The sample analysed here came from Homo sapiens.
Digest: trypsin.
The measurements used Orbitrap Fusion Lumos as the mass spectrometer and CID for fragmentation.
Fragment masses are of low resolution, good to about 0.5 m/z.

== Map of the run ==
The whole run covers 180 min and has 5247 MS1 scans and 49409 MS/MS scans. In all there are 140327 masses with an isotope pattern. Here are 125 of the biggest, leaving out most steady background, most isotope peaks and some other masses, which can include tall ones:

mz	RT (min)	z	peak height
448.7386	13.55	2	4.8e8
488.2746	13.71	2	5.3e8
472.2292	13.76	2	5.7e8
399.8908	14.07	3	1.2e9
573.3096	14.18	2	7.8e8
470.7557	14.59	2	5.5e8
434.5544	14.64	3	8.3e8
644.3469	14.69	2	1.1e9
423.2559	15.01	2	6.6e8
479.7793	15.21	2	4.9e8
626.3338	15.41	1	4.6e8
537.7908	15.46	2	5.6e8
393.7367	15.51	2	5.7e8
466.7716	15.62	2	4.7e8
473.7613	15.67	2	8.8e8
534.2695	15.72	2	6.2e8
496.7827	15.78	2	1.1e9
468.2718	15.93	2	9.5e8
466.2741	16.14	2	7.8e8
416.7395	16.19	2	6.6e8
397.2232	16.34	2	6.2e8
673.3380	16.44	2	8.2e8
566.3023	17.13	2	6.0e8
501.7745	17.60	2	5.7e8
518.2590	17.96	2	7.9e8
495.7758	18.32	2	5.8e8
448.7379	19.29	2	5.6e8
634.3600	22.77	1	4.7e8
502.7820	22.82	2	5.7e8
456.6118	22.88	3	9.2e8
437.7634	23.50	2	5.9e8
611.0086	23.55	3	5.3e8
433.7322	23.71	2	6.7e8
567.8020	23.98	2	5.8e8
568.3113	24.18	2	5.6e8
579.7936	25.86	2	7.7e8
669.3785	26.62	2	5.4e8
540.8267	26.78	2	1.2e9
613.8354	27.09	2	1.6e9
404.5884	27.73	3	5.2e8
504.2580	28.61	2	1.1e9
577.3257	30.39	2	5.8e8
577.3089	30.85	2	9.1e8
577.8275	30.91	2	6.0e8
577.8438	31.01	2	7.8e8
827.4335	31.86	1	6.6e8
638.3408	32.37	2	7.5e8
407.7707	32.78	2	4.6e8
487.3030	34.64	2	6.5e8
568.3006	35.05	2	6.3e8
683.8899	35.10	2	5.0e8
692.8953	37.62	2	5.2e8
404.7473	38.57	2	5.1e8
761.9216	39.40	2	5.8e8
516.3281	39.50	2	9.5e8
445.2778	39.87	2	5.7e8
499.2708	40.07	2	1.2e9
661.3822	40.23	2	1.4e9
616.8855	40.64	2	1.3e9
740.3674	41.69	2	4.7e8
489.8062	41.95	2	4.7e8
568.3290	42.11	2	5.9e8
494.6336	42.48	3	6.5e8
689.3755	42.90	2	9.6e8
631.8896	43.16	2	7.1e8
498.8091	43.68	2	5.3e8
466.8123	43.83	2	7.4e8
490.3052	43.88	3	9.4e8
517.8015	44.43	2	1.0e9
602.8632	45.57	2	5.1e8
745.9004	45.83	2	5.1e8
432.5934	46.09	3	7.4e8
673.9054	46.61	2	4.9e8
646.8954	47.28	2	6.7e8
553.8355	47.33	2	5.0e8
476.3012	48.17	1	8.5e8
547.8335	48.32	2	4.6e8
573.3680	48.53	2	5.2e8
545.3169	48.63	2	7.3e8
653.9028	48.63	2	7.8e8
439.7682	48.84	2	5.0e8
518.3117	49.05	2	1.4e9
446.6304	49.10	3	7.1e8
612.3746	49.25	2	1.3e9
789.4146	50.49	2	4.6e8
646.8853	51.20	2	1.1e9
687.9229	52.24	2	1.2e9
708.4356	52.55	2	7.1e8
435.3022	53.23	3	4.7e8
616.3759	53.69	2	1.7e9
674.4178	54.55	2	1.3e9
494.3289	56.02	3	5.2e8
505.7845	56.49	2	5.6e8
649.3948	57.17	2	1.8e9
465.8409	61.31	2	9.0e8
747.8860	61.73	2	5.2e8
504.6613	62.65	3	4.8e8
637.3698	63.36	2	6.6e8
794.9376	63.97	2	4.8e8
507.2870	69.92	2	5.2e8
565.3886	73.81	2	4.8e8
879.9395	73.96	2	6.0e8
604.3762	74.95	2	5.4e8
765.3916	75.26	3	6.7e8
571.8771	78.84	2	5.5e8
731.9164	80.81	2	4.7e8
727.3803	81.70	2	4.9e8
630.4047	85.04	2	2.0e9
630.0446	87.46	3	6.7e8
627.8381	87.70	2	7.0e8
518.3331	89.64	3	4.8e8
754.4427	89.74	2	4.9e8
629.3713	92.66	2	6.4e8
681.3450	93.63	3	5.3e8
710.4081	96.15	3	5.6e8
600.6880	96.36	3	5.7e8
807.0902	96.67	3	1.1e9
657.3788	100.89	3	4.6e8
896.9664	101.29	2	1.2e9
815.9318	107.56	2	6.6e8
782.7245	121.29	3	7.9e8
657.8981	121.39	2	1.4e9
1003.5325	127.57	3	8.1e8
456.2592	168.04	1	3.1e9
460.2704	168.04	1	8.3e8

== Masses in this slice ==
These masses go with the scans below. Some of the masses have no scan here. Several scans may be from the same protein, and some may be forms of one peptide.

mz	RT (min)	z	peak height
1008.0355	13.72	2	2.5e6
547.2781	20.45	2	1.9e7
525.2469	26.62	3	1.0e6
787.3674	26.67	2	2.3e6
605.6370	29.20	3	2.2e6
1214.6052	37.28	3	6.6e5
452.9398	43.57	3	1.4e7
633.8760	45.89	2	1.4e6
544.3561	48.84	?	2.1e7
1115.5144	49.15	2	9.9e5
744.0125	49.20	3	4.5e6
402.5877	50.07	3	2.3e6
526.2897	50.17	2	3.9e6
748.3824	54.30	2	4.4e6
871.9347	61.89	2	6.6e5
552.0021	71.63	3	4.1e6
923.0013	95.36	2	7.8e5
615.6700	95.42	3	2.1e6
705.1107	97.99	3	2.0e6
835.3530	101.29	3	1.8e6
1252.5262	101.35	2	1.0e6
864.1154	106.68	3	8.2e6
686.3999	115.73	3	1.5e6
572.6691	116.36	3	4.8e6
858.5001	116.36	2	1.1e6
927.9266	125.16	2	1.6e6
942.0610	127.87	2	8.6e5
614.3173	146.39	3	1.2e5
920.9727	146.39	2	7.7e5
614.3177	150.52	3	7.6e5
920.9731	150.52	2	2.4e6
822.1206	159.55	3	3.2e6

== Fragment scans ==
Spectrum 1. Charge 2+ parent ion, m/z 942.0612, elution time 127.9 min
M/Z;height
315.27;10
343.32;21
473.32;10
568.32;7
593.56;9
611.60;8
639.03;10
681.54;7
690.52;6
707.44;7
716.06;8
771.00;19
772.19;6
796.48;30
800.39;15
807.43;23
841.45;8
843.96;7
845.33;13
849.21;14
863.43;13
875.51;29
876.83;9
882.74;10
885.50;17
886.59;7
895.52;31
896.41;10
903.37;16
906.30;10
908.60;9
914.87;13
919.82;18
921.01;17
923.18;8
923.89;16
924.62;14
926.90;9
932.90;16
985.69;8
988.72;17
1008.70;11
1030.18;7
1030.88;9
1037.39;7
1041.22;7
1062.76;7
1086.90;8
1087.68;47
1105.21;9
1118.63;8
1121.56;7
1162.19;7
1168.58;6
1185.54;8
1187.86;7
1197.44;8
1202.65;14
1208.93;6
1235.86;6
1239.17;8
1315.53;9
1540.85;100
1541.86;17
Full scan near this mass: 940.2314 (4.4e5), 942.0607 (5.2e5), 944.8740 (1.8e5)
Best hit: (tmt)-LPGAIDVIGQTITISR
Match probability: 90%
Annotated peaks:
- 690.52: y6+
- 875.51: y8+
- 988.72: y9+
- 1087.68: y10+
- 1202.65: y11+
- 1540.85: y15+
- 771.00: y15++
- 343.32: b1+
- 568.32: b4+
- 681.54: b5+
- 796.48: b6+
- 895.52: b7+
- 1008.70: b8+
- 800.39: y7-H2O+
- 315.27: a1+
- 932.90: prec-H2O++
- 896.41: b7+ iso1
- 1541.86: y15+ iso1

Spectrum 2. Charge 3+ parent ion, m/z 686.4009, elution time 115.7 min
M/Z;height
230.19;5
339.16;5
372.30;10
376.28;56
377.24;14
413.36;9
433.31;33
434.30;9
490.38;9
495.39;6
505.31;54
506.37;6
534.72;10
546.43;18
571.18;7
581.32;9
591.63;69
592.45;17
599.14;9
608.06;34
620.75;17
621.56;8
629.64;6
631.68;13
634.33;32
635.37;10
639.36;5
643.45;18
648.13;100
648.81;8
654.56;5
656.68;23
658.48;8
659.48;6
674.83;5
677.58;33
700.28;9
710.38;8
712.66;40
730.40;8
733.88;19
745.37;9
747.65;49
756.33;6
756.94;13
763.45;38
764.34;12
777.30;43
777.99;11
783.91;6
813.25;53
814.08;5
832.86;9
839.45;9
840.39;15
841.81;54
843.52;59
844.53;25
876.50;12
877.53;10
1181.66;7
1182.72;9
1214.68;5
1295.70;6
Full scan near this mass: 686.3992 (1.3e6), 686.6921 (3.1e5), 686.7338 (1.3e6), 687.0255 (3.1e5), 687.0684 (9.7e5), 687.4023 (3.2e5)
Best hit: (tmt)-TQLASLPQIIEEEK(tmt)
Match probability: 99%
Annotated peaks:
- 376.28: y1+
- 505.31: y2+
- 634.33: y3+
- 763.45: y4+
- 876.50: y5+
- 495.39: y6++
- 1214.68: y8+
- 608.06: y8++
- 230.19: b2++
- 643.45: b4+
- 730.40: b5+
- 843.52: b6+
- 534.72: b8++
- 1181.66: b9+
- 591.63: b9++
- 648.13: b10++
- 712.66: b11++
- 777.30: b12++
- 841.81: b13++
- 745.37: y4-H2O+
- 377.24: y1+ iso1
- 506.37: y2+ iso1
- 635.37: y3+ iso1
- 764.34: y4+ iso1
- 844.53: b6+ iso1

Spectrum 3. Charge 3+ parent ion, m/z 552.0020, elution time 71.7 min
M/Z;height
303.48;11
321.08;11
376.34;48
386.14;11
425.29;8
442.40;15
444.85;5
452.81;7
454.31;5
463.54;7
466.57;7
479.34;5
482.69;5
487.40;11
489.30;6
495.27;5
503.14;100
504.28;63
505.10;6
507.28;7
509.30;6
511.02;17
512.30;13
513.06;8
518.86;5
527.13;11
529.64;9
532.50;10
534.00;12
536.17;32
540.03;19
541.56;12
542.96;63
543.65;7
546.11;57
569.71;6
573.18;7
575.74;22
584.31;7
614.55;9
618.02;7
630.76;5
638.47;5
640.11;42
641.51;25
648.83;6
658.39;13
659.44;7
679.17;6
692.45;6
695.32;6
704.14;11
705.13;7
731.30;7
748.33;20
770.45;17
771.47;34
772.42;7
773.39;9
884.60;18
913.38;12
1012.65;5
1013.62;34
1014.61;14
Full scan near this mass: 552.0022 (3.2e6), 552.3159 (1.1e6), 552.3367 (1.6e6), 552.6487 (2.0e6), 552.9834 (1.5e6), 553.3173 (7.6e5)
Best hit: (tmt)-EVTVLLEHQK(tmt)
Match probability: 99%
Annotated peaks:
- 376.34: y1+
- 641.51: y3+
- 770.45: y4+
- 442.40: y5++
- 658.39: b4+
- 771.47: b5+
- 884.60: b6+
- 1013.62: b7+
- 507.28: b7++
- 575.74: b8++
- 640.11: b9++
- 487.40: y2-NH3+
- 386.14: b5++ or y4++
- 546.11: prec-H2O+++
- 659.44: b4+ iso1
- 772.42: b5+ iso1
- 1014.61: b7+ iso1

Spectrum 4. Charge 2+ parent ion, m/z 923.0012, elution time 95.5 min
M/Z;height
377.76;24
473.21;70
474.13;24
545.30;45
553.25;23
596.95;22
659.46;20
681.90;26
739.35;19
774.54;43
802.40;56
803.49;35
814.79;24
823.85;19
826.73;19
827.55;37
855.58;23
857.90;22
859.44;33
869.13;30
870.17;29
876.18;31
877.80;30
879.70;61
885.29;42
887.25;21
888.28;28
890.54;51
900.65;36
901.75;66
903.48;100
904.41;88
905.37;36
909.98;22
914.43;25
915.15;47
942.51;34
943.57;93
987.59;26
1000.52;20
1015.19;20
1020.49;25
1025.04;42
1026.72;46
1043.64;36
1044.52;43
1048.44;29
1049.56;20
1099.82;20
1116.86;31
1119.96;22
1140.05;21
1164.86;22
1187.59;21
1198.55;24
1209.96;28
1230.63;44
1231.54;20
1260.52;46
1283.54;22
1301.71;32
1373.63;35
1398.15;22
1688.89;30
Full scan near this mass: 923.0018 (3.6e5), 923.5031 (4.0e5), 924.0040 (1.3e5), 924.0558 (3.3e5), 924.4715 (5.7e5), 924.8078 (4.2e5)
Best hit: (tmt)-EGEAWTPVC(cam)LPK(tmt)
Match probability: 99%
Annotated peaks:
- 473.21: y2+
- 942.51: y6+
- 1043.64: y7+
- 545.30: b3+
- 802.40: b5+
- 903.48: b6+
- 1000.52: b7+
- 827.55: y5-H2O+
- 474.13: y2+ iso1
- 803.49: b5+ iso1

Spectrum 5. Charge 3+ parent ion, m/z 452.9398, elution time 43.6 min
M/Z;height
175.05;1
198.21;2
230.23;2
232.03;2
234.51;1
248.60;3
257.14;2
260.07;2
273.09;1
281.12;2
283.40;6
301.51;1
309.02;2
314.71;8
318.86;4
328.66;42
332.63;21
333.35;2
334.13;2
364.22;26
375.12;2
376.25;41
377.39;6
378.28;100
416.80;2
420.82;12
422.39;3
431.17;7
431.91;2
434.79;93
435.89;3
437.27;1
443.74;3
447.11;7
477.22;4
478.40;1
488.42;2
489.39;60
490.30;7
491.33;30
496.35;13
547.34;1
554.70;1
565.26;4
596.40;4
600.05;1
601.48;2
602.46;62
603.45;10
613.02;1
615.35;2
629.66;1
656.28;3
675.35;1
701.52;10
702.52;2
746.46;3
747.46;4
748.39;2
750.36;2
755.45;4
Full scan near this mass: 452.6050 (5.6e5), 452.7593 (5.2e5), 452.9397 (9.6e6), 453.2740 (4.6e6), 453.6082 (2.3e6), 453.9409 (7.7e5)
Best hit: (tmt)-EHC(cam)VLLK(tmt)
Match probability: 99%
Annotated peaks:
- 376.25: y1+
- 489.39: y2+
- 602.46: y3+
- 701.52: y4+
- 496.35: b2+
- 656.28: b3+
- 328.66: b3++
- 755.45: b4+
- 378.28: b4++
- 434.79: b5++
- 491.33: b6++
- 377.39: y1+ iso1
- 490.30: y2+ iso1
- 603.45: y3+ iso1
- 702.52: y4+ iso1

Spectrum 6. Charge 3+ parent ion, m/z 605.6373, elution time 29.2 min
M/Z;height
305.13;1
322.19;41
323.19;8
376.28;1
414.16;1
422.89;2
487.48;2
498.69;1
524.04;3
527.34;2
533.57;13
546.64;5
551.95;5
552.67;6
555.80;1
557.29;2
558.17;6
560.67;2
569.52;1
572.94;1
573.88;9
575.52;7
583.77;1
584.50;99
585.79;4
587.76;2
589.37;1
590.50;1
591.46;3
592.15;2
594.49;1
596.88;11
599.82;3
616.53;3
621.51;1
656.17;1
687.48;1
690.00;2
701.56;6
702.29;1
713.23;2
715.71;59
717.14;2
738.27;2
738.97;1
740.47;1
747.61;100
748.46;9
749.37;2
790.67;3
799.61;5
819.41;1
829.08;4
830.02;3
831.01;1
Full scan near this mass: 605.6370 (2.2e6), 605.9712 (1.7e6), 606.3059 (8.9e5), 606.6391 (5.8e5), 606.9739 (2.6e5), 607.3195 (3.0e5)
Best hit: (tmt)-K(tmt)QEEEEM(ox)DFR
Match probability: 98%
Annotated peaks:
- 322.19: y2+
- 584.50: y4+
- 715.71: b2+
- 422.89: b3++
- 551.95: b5++
- 616.53: b6++
- 747.61: b8++

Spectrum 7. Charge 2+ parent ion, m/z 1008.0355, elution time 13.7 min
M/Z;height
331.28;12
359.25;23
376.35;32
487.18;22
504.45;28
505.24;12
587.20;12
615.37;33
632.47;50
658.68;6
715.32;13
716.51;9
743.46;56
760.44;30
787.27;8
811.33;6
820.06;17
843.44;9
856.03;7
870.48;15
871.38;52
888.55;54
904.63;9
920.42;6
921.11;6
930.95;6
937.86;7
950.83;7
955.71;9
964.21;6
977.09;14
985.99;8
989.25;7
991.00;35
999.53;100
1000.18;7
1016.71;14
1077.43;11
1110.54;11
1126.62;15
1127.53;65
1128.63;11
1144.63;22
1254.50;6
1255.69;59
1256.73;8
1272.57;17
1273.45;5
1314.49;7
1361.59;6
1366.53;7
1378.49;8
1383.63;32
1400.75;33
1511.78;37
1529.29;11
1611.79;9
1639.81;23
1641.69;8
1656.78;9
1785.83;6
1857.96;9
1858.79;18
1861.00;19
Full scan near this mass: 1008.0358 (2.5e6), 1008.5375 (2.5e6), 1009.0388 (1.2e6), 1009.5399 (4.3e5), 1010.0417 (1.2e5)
Best hit: (tmt)-EQQQQQQQQQQK(tmt)
Match probability: 99%
Annotated peaks:
- 376.35: y1+
- 504.45: y2+
- 632.47: y3+
- 760.44: y4+
- 888.55: y5+
- 1016.71: y6+
- 1144.63: y7+
- 1272.57: y8+
- 1400.75: y9+
- 1656.78: y11+
- 359.25: b1+
- 487.18: b2+
- 615.37: b3+
- 743.46: b4+
- 871.38: b5+
- 1127.53: b7+
- 1255.69: b8+
- 1383.63: b9+
- 1511.78: b10+
- 1639.81: b11+
- 870.48: y5-H2O+
- 1126.62: y7-H2O+
- 1110.54: b7-NH3+
- 1366.53: b9-NH3+
- 331.28: a1+
- 715.32: a4+
- 843.44: a5+
- 1611.79: a11+
- 1128.63: b7+ iso1
- 1256.73: b8+ iso1
- 1273.45: y8+ iso1

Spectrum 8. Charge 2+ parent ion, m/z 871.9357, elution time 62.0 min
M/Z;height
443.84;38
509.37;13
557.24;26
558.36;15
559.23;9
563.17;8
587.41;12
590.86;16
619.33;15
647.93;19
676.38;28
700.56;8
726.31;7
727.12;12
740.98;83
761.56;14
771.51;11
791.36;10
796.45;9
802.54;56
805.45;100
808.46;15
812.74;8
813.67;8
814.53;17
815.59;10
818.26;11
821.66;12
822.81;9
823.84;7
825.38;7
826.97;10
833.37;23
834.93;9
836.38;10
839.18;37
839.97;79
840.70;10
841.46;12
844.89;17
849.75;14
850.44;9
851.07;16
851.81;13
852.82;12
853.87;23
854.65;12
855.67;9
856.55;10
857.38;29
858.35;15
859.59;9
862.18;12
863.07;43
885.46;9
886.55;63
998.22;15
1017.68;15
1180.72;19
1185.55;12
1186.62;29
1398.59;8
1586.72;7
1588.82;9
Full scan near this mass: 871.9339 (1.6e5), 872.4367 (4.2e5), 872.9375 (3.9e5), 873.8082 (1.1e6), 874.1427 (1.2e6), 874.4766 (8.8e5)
Best hit: (tmt)-K(tmt)LADMYGGGEED
Match probability: 99%
Annotated peaks:
- 563.17: y6+
- 726.31: y7+
- 857.38: y8+
- 587.41: b1+
- 700.56: b2+
- 771.51: b3+
- 886.55: b4+
- 1017.68: b5+
- 1180.72: b6+
- 740.98: b10++
- 805.45: b11++
- 863.07: prec-H2O++
- 858.35: y8+ iso1

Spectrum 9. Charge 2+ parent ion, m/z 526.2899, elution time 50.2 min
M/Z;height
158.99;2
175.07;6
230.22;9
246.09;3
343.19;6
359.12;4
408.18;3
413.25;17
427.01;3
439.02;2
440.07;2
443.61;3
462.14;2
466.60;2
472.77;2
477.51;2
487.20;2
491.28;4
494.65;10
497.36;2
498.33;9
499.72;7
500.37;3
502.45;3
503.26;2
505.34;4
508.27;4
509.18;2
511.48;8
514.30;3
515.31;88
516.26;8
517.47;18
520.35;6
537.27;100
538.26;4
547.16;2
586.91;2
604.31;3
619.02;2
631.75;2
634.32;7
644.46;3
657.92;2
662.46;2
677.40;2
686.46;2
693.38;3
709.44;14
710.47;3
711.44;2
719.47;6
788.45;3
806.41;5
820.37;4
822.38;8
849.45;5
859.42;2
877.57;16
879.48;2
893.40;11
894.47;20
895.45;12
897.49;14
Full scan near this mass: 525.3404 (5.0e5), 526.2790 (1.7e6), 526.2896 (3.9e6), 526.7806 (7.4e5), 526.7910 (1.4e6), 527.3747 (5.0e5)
Best hit: (tmt)-LGDFGSAR
Match probability: 99%
Annotated peaks:
- 175.07: y1+
- 246.09: y2+
- 537.27: y5+
- 709.44: y7+
- 343.19: b1+
- 515.31: b3+
- 662.46: b4+
- 719.47: b5+
- 806.41: b6+
- 877.57: b7+
- 497.36: b3-H2O+
- 644.46: b4-H2O+
- 788.45: b6-H2O+
- 859.42: b7-H2O+
- 517.47: prec-H2O++
- 516.26: b3+ iso1
- 538.26: y5+ iso1
- 710.47: y7+ iso1

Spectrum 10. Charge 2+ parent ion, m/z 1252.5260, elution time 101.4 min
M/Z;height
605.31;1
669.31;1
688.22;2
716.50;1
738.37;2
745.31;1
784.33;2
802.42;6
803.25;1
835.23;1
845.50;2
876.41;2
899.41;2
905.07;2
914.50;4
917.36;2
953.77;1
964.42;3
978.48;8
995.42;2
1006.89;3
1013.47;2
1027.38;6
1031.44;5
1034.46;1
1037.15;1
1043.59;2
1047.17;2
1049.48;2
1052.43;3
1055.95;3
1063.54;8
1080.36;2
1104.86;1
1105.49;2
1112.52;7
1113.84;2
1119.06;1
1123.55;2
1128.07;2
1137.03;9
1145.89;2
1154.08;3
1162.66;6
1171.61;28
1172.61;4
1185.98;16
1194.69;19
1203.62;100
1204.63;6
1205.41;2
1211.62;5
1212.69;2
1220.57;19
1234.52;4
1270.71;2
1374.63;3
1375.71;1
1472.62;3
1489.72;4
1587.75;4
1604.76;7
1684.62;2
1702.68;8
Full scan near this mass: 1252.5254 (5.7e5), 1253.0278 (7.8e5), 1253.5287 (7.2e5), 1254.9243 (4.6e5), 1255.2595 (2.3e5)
Best hit: (tmt)-K(tmt)EES(ph)EESDDDM(ox)GFGLFD
Match probability: 99%
Annotated peaks:
- 802.42: y7+
- 1234.52: y11+
- 845.50: b3+
- 1270.71: b6+
- 1472.62: b8+
- 1587.75: b9+
- 1702.68: b10+
- 1055.95: b14++
- 1112.52: b15++
- 1185.98: b16++
- 914.50: b4-H3PO4+
- 995.42: b4-NH3+
- 1043.59: b5-H3PO4+
- 1123.55: b5-H2O+
- 1374.63: b8-H3PO4+
- 1489.72: b9-H3PO4+
- 1604.76: b10-H3PO4+
- 876.41: b11-H3PO4++
- 905.07: b12-H3PO4++
- 978.48: b13-H3PO4++
- 1006.89: b14-H3PO4++
- 1063.54: b15-H3PO4++
- 1137.03: b16-H3PO4++
- 1203.62: prec-H3PO4++
- 803.25: y7+ iso1
- 1375.71: b8-H3PO4+ iso1

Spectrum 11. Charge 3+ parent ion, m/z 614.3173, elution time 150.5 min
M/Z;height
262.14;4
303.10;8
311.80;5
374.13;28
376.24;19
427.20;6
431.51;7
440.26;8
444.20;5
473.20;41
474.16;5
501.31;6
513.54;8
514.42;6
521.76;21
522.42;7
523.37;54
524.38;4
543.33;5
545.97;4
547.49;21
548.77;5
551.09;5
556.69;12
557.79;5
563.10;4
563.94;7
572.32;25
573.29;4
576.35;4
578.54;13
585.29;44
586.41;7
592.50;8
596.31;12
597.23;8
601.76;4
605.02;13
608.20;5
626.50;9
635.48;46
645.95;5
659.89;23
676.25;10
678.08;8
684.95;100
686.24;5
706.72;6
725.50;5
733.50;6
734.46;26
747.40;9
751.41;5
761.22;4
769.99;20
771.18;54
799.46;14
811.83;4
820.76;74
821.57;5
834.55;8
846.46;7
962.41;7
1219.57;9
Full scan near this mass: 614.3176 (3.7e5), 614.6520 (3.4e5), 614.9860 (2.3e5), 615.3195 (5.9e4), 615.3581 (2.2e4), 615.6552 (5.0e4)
Best hit: (ac)-MEAVVNLYQEVM(ox)K(tmt)
Match probability: 99%
Annotated peaks:
- 376.24: y1+
- 523.37: y2+
- 262.14: y2++
- 311.80: y3++
- 751.41: y4+
- 440.26: y5++
- 521.76: y6++
- 578.54: y7++
- 635.48: y8++
- 684.95: y9++
- 734.46: y10++
- 769.99: y11++
- 834.55: y12++
- 303.10: b2+
- 374.13: b3+
- 473.20: b4+
- 572.32: b5+
- 686.24: b6+
- 799.46: b7+
- 962.41: b8+
- 545.97: b9++
- 1219.57: b10+
- 659.89: b11++
- 626.50: y8-H2O++
- 474.16: b4+ iso1
- 524.38: y2+ iso1
- 573.29: b5+ iso1

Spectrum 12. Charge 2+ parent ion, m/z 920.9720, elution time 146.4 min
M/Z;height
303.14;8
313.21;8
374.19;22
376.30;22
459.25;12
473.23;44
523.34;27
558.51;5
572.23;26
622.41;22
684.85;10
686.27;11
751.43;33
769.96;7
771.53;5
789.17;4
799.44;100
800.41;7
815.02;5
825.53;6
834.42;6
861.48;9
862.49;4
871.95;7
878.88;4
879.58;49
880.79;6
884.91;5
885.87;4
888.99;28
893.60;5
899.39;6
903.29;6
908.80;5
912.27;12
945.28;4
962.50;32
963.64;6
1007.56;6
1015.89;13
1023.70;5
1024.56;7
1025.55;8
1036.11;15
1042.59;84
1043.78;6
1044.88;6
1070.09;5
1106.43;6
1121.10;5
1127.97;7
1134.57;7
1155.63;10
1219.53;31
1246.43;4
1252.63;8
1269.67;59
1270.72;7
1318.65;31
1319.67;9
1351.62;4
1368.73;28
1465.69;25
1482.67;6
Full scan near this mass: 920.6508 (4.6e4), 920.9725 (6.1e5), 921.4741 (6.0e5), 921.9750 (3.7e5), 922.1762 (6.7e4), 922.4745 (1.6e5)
Same neutral mass as scan 11, at another charge, but 4 min earlier. The peaks in common include scan 11's b8+, b10+, y1+, y2+, y4+, y9++, y11++ and y12++.
Best hit: (ac)-MEAVVNLYQEVM(ox)K(tmt)
Match probability: 99%
Annotated peaks:
- 376.30: y1+
- 523.34: y2+
- 622.41: y3+
- 751.43: y4+
- 879.58: y5+
- 1042.59: y6+
- 1155.63: y7+
- 1269.67: y8+
- 1368.73: y9+
- 684.85: y9++
- 769.96: y11++
- 834.42: y12++
- 303.14: b2+
- 374.19: b3+
- 473.23: b4+
- 572.23: b5+
- 686.27: b6+
- 799.44: b7+
- 962.50: b8+
- 1219.53: b10+
- 1318.65: b11+
- 1465.69: b12+
- 861.48: y5-H2O+
- 1024.56: y6-H2O+
- 1025.55: y6-NH3+
- 1252.63: y8-NH3+
- 912.27: prec-H2O++
- 800.41: b7+ iso1
- 963.64: b8+ iso1
- 1043.78: y6+ iso1
- 1270.72: y8+ iso1
- 1319.67: b11+ iso1

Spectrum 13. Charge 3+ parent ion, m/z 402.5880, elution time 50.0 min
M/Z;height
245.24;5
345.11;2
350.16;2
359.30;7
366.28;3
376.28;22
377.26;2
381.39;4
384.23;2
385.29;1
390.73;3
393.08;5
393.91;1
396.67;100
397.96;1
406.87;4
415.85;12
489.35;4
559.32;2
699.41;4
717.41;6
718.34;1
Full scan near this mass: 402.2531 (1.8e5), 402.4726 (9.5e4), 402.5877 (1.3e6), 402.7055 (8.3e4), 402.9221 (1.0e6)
Best hit: (tmt)-EGTISIK(tmt)
Match probability: 25%
Could also be: (tmt)-EVSATLK(tmt) [10%]; other [65%]
Annotated peaks (first sequence):
- 376.28: y1+
- 245.24: y2++
- 345.11: y4++
- 717.41: b5+
- 415.85: b6++
- 559.32: y3-NH3+
- 699.41: b5-H2O+
- 350.16: b5-H2O++
- 406.87: b6-H2O++
- 396.67: prec-H2O+++
- 377.26: y1+ iso1
- 718.34: b5+ iso1

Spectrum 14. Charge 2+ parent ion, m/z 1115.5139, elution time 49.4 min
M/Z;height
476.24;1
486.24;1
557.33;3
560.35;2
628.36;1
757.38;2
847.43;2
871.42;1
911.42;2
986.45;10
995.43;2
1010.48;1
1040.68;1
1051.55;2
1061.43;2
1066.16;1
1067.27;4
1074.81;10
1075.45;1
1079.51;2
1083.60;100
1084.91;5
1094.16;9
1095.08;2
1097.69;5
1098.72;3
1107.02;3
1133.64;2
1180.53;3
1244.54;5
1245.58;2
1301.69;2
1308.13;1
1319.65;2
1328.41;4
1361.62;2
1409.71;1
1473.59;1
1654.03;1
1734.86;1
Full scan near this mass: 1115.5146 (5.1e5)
Best hit: (tmt)-AANAAENDFSVSQAEM(ox)SSR
Match probability: 99%
Annotated peaks:
- 911.42: y8+
- 1097.69: y10+
- 1244.54: y11+
- 486.24: b3+
- 557.33: b4+
- 628.36: b5+
- 757.38: b6+
- 871.42: b7+
- 986.45: b8+
- 1319.65: b11+
- 1734.86: b15+
- 1079.51: y10-H2O+
- 1301.69: b11-H2O+
- 1098.72: y10+ iso1
- 1245.58: y11+ iso1

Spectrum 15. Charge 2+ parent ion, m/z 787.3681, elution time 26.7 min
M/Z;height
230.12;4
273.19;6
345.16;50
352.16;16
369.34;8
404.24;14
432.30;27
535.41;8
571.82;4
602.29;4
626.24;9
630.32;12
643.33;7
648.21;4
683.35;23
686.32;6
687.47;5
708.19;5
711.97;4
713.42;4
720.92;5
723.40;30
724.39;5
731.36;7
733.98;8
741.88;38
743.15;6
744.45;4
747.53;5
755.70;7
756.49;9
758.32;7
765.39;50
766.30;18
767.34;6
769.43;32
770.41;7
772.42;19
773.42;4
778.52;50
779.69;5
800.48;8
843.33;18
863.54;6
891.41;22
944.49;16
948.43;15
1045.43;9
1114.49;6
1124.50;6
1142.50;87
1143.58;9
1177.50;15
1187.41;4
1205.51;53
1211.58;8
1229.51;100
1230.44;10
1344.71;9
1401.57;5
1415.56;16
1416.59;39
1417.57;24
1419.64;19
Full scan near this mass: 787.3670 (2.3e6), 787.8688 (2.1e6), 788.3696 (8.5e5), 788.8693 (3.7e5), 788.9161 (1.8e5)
Best hit: (tmt)-DSPTTC(cam)GPC(cam)PPR
Match probability: 99%
Annotated peaks:
- 369.34: y3+
- 626.24: y5+
- 683.35: y6+
- 843.33: y7+
- 944.49: y8+
- 1142.50: y10+
- 571.82: y10++
- 1229.51: y11+
- 345.16: b1+
- 432.30: b2+
- 630.32: b4+
- 731.36: b5+
- 891.41: b6+
- 948.43: b7+
- 1205.51: b9+
- 352.16: y3-NH3+
- 1124.50: y10-H2O+
- 1211.58: y11-H2O+
- 713.42: b5-H2O+
- 1187.41: b9-H2O+
- 404.24: a2+
- 602.29: a4+
- 1177.50: a9+
- 1045.43: y9+ or b8+
- 778.52: prec-H2O++
- 1143.58: y10+ iso1
- 1230.44: y11+ iso1

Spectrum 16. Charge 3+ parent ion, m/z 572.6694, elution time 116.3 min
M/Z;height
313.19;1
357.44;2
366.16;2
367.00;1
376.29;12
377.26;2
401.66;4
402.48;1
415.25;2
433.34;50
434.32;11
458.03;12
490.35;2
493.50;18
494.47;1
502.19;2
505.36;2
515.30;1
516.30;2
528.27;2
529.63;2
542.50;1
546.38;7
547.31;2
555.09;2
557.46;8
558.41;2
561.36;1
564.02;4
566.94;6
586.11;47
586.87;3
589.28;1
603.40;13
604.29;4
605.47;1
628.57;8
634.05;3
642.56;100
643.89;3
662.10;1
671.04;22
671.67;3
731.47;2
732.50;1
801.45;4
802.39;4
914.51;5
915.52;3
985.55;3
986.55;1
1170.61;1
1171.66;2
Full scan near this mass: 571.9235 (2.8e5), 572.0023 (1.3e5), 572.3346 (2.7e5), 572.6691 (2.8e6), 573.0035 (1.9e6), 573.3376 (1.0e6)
Best hit: (tmt)-N(deam)IEDVIAQGIGK(tmt)
Match probability: 95%
Annotated peaks:
- 376.29: y1+
- 433.34: y2+
- 546.38: y3+
- 603.40: y4+
- 802.39: y6+
- 401.66: y6++
- 801.45: b5+
- 914.51: b6+
- 458.03: b6++
- 985.55: b7+
- 493.50: b7++
- 557.46: b8++
- 1170.61: b9+
- 586.11: b9++
- 642.56: b10++
- 671.04: b11++
- 566.94: prec-H2O+++
- 377.26: y1+ iso1
- 434.32: y2+ iso1
- 547.31: y3+ iso1
- 604.29: y4+ iso1
- 986.55: b7+ iso1

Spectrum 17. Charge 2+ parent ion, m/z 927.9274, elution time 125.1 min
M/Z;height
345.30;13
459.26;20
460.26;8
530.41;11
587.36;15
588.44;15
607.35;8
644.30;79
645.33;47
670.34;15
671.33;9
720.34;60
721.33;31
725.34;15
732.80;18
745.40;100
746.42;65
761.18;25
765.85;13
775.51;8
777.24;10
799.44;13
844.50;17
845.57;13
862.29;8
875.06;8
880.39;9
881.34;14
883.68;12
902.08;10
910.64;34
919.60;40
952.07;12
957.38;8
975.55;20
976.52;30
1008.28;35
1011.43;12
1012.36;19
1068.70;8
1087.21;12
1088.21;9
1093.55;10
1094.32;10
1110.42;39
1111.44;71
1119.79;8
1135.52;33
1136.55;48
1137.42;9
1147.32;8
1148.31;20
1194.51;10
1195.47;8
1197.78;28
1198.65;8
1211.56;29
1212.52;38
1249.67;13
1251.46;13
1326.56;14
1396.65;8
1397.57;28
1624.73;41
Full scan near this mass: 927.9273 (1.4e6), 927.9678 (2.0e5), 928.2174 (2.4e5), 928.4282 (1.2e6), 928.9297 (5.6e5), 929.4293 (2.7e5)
Best hit: no reliable match

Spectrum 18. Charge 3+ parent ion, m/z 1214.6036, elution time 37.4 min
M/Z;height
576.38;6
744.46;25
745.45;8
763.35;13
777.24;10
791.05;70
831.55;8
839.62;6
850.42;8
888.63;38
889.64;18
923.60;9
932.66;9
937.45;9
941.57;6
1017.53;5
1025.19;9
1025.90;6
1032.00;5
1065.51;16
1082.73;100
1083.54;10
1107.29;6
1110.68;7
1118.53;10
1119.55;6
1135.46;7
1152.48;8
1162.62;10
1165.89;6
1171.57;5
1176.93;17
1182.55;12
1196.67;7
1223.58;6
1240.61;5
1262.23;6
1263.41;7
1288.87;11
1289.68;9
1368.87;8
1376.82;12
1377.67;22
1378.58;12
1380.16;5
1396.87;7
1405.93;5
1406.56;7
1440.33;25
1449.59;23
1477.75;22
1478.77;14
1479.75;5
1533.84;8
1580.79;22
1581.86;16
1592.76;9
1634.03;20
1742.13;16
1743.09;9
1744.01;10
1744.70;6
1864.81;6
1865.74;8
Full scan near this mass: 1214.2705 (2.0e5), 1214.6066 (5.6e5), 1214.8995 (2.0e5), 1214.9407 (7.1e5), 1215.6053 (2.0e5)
Best hit: (tmt)-ESSTESSQSAK(tmt)PVSGQ(deam)DTSGNTEGSPAAEK(tmt)
Match probability: 55%
Could also be: (tmt)-ESSTESSQSAK(tmt)PVSGQDTSGNTEGSPAAEK(tmt) selected as M+1 [5%]; (tmt)-ESSTESSQSAK(tmt)PVSGQDTSGN(deam)TEGSPAAEK(tmt) [5%]; other [35%]
Annotated peaks (first sequence):
- 576.38: y3+
- 744.46: y5+
- 831.55: y6+
- 888.63: y7+
- 1017.53: y8+
- 1118.53: y9+
- 1289.68: y11+
- 1376.82: y12+
- 1477.75: y13+
- 1592.76: y14+
- 1396.87: y24++
- 1440.33: y25++
- 763.35: b5+
- 850.42: b6+
- 937.45: b7+
- 1065.51: b8+
- 1152.48: b9+
- 1223.58: b10+
- 1580.79: b11+
- 791.05: b11++
- 839.62: b12++
- 932.66: b14++
- 1082.73: b17++
- 1176.93: b19++
- 1377.67: b23++
- 1449.59: b25++
- 1533.84: b27++
- 1135.46: b9-NH3+
- 1196.67: b20-H2O++
- 1368.87: b23-H2O++
- 1634.03: b29++ or y29-NH3++
- 889.64: y7+ iso1
- 1119.55: y9+ iso1
- 1478.77: y13+ iso1
- 1581.86: b11+ iso1

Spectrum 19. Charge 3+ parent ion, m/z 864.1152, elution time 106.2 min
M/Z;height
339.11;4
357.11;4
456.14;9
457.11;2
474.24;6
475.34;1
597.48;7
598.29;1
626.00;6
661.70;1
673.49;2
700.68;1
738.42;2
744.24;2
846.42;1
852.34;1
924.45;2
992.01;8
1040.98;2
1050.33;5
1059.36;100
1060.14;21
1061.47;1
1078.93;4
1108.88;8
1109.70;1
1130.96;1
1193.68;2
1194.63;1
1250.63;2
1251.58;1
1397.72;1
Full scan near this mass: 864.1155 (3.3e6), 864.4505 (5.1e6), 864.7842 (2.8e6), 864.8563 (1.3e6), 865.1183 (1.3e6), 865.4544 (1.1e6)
Best hit: (ac)-ASSSVPPATVSAATAGPGPGFGFASK(tmt)
Match probability: 60%
Could also be: other [40%]
Annotated peaks:
- 597.48: y10++
- 626.00: y11++
- 1059.36: y21++
- 1108.88: y22++
- 474.24: b5+
- 1397.72: b16+
- 1050.33: y21-H2O++
- 357.11: b4-H2O+
- 456.14: b5-H2O+
- 457.11: b5-H2O+ iso1
- 475.34: b5+ iso1

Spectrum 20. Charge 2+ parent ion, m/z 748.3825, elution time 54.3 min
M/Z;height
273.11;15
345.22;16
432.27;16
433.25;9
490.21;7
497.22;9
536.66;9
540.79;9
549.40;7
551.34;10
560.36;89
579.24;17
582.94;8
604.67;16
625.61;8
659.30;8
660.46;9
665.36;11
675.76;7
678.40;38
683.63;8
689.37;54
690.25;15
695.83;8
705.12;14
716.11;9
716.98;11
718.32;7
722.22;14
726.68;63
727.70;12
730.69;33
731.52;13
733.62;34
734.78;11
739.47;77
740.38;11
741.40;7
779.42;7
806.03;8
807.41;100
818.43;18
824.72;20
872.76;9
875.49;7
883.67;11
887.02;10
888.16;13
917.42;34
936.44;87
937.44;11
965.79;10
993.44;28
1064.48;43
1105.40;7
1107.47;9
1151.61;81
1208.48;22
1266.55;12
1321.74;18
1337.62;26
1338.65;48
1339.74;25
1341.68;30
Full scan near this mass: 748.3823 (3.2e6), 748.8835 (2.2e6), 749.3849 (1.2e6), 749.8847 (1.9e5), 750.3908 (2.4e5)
Best hit: (tmt)-DSFVEEGNTLR
Match probability: 99%
Annotated peaks:
- 560.36: y5+
- 689.37: y6+
- 818.43: y7+
- 917.42: y8+
- 1064.48: y9+
- 1151.61: y10+
- 345.22: b1+
- 432.27: b2+
- 579.24: b3+
- 678.40: b4+
- 807.41: b5+
- 936.44: b6+
- 993.44: b7+
- 1107.47: b8+
- 1208.48: b9+
- 1321.74: b10+
- 660.46: b4-H2O+
- 551.34: a3+
- 779.42: a5+
- 739.47: prec-H2O++
- 690.25: y6+ iso1
- 937.44: b6+ iso1

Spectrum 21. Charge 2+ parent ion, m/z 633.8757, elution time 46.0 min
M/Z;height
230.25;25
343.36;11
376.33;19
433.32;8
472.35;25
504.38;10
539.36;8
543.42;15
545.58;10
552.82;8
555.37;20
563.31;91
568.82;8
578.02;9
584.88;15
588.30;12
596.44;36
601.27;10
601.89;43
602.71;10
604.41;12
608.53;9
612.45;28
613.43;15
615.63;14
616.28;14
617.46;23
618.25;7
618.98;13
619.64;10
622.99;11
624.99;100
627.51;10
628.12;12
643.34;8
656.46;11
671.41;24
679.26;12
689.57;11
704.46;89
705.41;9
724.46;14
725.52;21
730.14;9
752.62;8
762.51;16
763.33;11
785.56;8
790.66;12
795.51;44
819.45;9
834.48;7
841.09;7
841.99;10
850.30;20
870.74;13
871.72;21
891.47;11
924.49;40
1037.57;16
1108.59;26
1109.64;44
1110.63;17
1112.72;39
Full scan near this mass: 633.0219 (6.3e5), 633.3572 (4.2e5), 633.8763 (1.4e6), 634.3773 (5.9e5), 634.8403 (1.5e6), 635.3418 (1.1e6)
Best hit: (tmt)-LEAQGYK(tmt)
Match probability: 98%
Annotated peaks:
- 376.33: y1+
- 539.36: y2+
- 596.44: y3+
- 724.46: y4+
- 795.51: y5+
- 924.49: y6+
- 343.36: b1+
- 472.35: b2+
- 543.42: b3+
- 671.41: b4+
- 891.47: b6+
- 624.99: prec-H2O++

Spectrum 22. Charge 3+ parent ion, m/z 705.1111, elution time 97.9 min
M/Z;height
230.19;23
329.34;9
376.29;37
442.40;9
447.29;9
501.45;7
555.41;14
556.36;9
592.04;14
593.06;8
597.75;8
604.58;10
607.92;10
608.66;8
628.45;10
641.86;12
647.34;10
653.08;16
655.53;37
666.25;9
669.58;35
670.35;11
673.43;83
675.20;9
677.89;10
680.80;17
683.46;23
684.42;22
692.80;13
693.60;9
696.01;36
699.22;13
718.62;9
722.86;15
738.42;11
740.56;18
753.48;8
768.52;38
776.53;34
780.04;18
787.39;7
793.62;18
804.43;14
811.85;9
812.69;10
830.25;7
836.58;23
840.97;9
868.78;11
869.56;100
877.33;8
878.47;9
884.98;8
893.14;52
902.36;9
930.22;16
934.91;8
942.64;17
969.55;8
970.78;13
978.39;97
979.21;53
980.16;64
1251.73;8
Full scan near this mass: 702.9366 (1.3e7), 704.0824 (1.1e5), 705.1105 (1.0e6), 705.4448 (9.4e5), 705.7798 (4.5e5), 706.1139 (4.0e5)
Best hit: (tmt)-VILNVPSK(tmt)LEADK(tmt)
Match probability: 99%
Annotated peaks:
- 376.29: y1+
- 804.43: y5+
- 673.43: y8++
- 722.86: y9++
- 780.04: y10++
- 836.58: y11++
- 893.14: y12++
- 329.34: b1+
- 442.40: b2+
- 555.41: b3+
- 669.58: b4+
- 768.52: b5+
- 655.53: b8++
- 776.53: b10++
- 869.56: b12++
- 787.39: y5-NH3+
- 740.56: a5+
- 699.22: prec-H2O+++

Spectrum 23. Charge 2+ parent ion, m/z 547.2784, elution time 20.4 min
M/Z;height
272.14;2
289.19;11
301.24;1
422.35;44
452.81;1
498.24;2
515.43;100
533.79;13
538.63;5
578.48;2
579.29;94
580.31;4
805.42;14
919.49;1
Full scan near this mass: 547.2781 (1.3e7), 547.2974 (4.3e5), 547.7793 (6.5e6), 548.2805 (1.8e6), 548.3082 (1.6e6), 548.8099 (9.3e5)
Best hit: (tmt)-AYDPENR
Match probability: 98%
Annotated peaks:
- 289.19: y2+
- 515.43: y4+
- 301.24: b1+
- 579.29: b3+
- 805.42: b5+
- 919.49: b6+
- 272.14: y2-NH3+
- 498.24: y4-NH3+
- 580.31: b3+ iso1

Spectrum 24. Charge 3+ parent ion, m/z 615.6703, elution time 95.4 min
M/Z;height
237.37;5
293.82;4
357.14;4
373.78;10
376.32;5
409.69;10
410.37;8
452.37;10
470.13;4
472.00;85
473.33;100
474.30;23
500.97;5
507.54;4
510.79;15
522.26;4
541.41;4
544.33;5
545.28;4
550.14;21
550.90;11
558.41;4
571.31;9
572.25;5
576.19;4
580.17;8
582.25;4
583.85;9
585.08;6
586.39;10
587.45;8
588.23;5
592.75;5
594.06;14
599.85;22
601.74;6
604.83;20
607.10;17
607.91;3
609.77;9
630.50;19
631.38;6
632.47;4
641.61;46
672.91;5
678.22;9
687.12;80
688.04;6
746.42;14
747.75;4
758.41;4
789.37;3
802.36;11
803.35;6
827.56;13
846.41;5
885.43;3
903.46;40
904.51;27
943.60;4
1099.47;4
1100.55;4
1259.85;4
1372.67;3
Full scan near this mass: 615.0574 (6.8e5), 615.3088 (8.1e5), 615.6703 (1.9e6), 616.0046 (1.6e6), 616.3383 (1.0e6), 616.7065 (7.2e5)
Same neutral mass as scan 4, at another charge and at about the same time. Recurring here: that scan's b3+, b5+, b6+ and y2+.
Best hit: (tmt)-EGEAWTPVC(cam)LPK(tmt)
Match probability: 99%
Annotated peaks:
- 376.32: y1+
- 473.33: y2+
- 586.39: y3+
- 293.82: y3++
- 746.42: y4+
- 373.78: y4++
- 472.00: y6++
- 522.26: y7++
- 545.28: b3+
- 802.36: b5+
- 903.46: b6+
- 452.37: b6++
- 500.97: b7++
- 1099.47: b8+
- 550.14: b8++
- 630.50: b9++
- 1372.67: b10+
- 687.12: b10++
- 827.56: y5-H2O+
- 885.43: b6-H2O+
- 541.41: b8-H2O++
- 609.77: prec-H2O+++
- 474.30: y2+ iso1
- 803.35: b5+ iso1
- 904.51: b6+ iso1

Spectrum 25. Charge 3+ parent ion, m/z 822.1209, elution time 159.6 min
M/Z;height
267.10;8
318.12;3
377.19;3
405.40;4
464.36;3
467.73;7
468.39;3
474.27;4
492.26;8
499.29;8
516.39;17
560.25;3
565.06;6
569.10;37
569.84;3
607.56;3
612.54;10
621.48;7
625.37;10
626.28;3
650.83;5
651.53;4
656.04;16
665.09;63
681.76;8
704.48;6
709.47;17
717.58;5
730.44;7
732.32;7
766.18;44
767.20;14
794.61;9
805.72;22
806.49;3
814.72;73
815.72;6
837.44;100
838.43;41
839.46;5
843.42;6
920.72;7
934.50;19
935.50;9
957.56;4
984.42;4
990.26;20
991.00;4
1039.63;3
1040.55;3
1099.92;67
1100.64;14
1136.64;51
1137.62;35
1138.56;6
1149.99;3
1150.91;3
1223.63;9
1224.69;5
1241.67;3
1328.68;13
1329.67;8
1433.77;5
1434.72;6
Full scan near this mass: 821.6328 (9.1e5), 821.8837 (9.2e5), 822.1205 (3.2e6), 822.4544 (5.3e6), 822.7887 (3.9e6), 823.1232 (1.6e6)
Best hit: (tmt)-FTFPDPPPLSPPVLGLHGVTF
Match probability: 99%
Annotated peaks:
- 267.10: y2+
- 560.25: y5+
- 730.44: y7+
- 843.42: y8+
- 1039.63: y10+
- 1136.64: y11+
- 569.10: y11++
- 1223.63: y12+
- 612.54: y12++
- 1433.77: y14+
- 717.58: y14++
- 766.18: y15++
- 814.72: y16++
- 920.72: y18++
- 377.19: b1+
- 625.37: b3+
- 837.44: b5+
- 934.50: b6+
- 516.39: b7++
- 1241.67: b9+
- 1328.68: b10+
- 665.09: b10++
- 1099.92: b19++
- 805.72: y16-H2O++
- 656.04: b10-H2O++
- 1100.64: a8+
- 626.28: b3+ iso1
- 838.43: b5+ iso1
- 935.50: b6+ iso1
- 1137.62: y11+ iso1
- 1224.69: y12+ iso1
- 1329.67: b10+ iso1

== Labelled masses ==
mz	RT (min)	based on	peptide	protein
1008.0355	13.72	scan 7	(tmt)-EQQQQQQQQQQK(tmt)	ABCF1 (or a close relative)
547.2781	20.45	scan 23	(tmt)-AYDPENR	DSC3 (or a close relative)
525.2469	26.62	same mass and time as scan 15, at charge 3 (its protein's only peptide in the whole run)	(tmt)-DSPTTC(cam)GPC(cam)PPR	TNFRSF6B (rests on one peptide)
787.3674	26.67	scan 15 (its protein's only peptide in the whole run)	(tmt)-DSPTTC(cam)GPC(cam)PPR	TNFRSF6B (rests on one peptide)
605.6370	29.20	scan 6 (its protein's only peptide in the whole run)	(tmt)-K(tmt)QEEEEM(ox)DFR	AKT1 (rests on one peptide)
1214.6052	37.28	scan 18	(tmt)-ESSTESSQSAK(tmt)PVSGQ(deam)DTSGNTEGSPAAEK(tmt) (uncertain)	CLCC1, if the peptide is right
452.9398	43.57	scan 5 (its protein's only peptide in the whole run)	(tmt)-EHC(cam)VLLK(tmt)	MTRR (rests on one peptide)
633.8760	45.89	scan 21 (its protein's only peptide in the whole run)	(tmt)-LEAQGYK(tmt)	BRD1 (rests on one peptide)
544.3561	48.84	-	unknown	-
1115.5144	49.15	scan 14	(tmt)-AANAAENDFSVSQAEM(ox)SSR	ABCF1
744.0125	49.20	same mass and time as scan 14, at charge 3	(tmt)-AANAAENDFSVSQAEM(ox)SSR	ABCF1
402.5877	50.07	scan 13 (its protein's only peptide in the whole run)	(tmt)-EGTISIK(tmt) (only a guess)	TTN, if the peptide is right (rests on one peptide)
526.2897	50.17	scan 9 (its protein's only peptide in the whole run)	(tmt)-LGDFGSAR	NEK3 (rests on one peptide)
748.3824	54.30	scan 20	(tmt)-DSFVEEGNTLR	ITPR2
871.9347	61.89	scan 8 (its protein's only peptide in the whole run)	(tmt)-K(tmt)LADMYGGGEED	CDH4 (rests on one peptide)
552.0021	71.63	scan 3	(tmt)-EVTVLLEHQK(tmt)	DSC3
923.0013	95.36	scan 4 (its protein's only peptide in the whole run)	(tmt)-EGEAWTPVC(cam)LPK(tmt)	MON1A (rests on one peptide)
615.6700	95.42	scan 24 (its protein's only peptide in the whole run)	(tmt)-EGEAWTPVC(cam)LPK(tmt)	MON1A (rests on one peptide)
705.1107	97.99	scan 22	(tmt)-VILNVPSK(tmt)LEADK(tmt)	DSC3
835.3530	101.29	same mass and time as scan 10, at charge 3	(tmt)-K(tmt)EES(ph)EESDDDM(ox)GFGLFD	RPLP2 (or a close relative)
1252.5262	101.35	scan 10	(tmt)-K(tmt)EES(ph)EESDDDM(ox)GFGLFD	RPLP2 (or a close relative)
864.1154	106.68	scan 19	(ac)-ASSSVPPATVSAATAGPGPGFGFASK(tmt) (uncertain)	PIP4K2C, if the peptide is right
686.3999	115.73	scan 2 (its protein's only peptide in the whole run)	(tmt)-TQLASLPQIIEEEK(tmt)	DNA2 (rests on one peptide)
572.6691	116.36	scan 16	(tmt)-N(deam)IEDVIAQGIGK(tmt)	RPLP2
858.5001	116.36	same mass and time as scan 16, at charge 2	(tmt)-N(deam)IEDVIAQGIGK(tmt)	RPLP2
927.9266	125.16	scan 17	unknown	-
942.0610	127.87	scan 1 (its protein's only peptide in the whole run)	(tmt)-LPGAIDVIGQTITISR	FIP1L1 (rests on one peptide)
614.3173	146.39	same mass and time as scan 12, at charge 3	(ac)-MEAVVNLYQEVM(ox)K(tmt)	ELOVL1
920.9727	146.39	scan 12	(ac)-MEAVVNLYQEVM(ox)K(tmt)	ELOVL1
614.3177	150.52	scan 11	(ac)-MEAVVNLYQEVM(ox)K(tmt)	ELOVL1
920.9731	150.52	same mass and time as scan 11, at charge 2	(ac)-MEAVVNLYQEVM(ox)K(tmt)	ELOVL1
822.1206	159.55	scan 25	(tmt)-FTFPDPPPLSPPVLGLHGVTF	ABCF1

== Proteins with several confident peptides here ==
- Scans 3, 22 and 23: 3 peptides of Desmocollin-3 (DSC3, Q14574). These scans cover residues 35-47, 108-117 and 495-501 of its 896 residues. 1 of the peptides could also come from a close relative.
- Scans 7, 14 and 25: 3 peptides of ATP-binding cassette sub-family F member 1 (ABCF1, Q8NE71). These scans cover residues 63-74, 276-294 and 612-632 of its 845 residues. 1 of the peptides could also come from a close relative.
- Scans 10 and 16: 2 peptides of Large ribosomal subunit protein P2 (RPLP2, P05387). These scans cover residues 50-61 and 99-115 of its 115 residues. 1 of the peptides could also come from a close relative.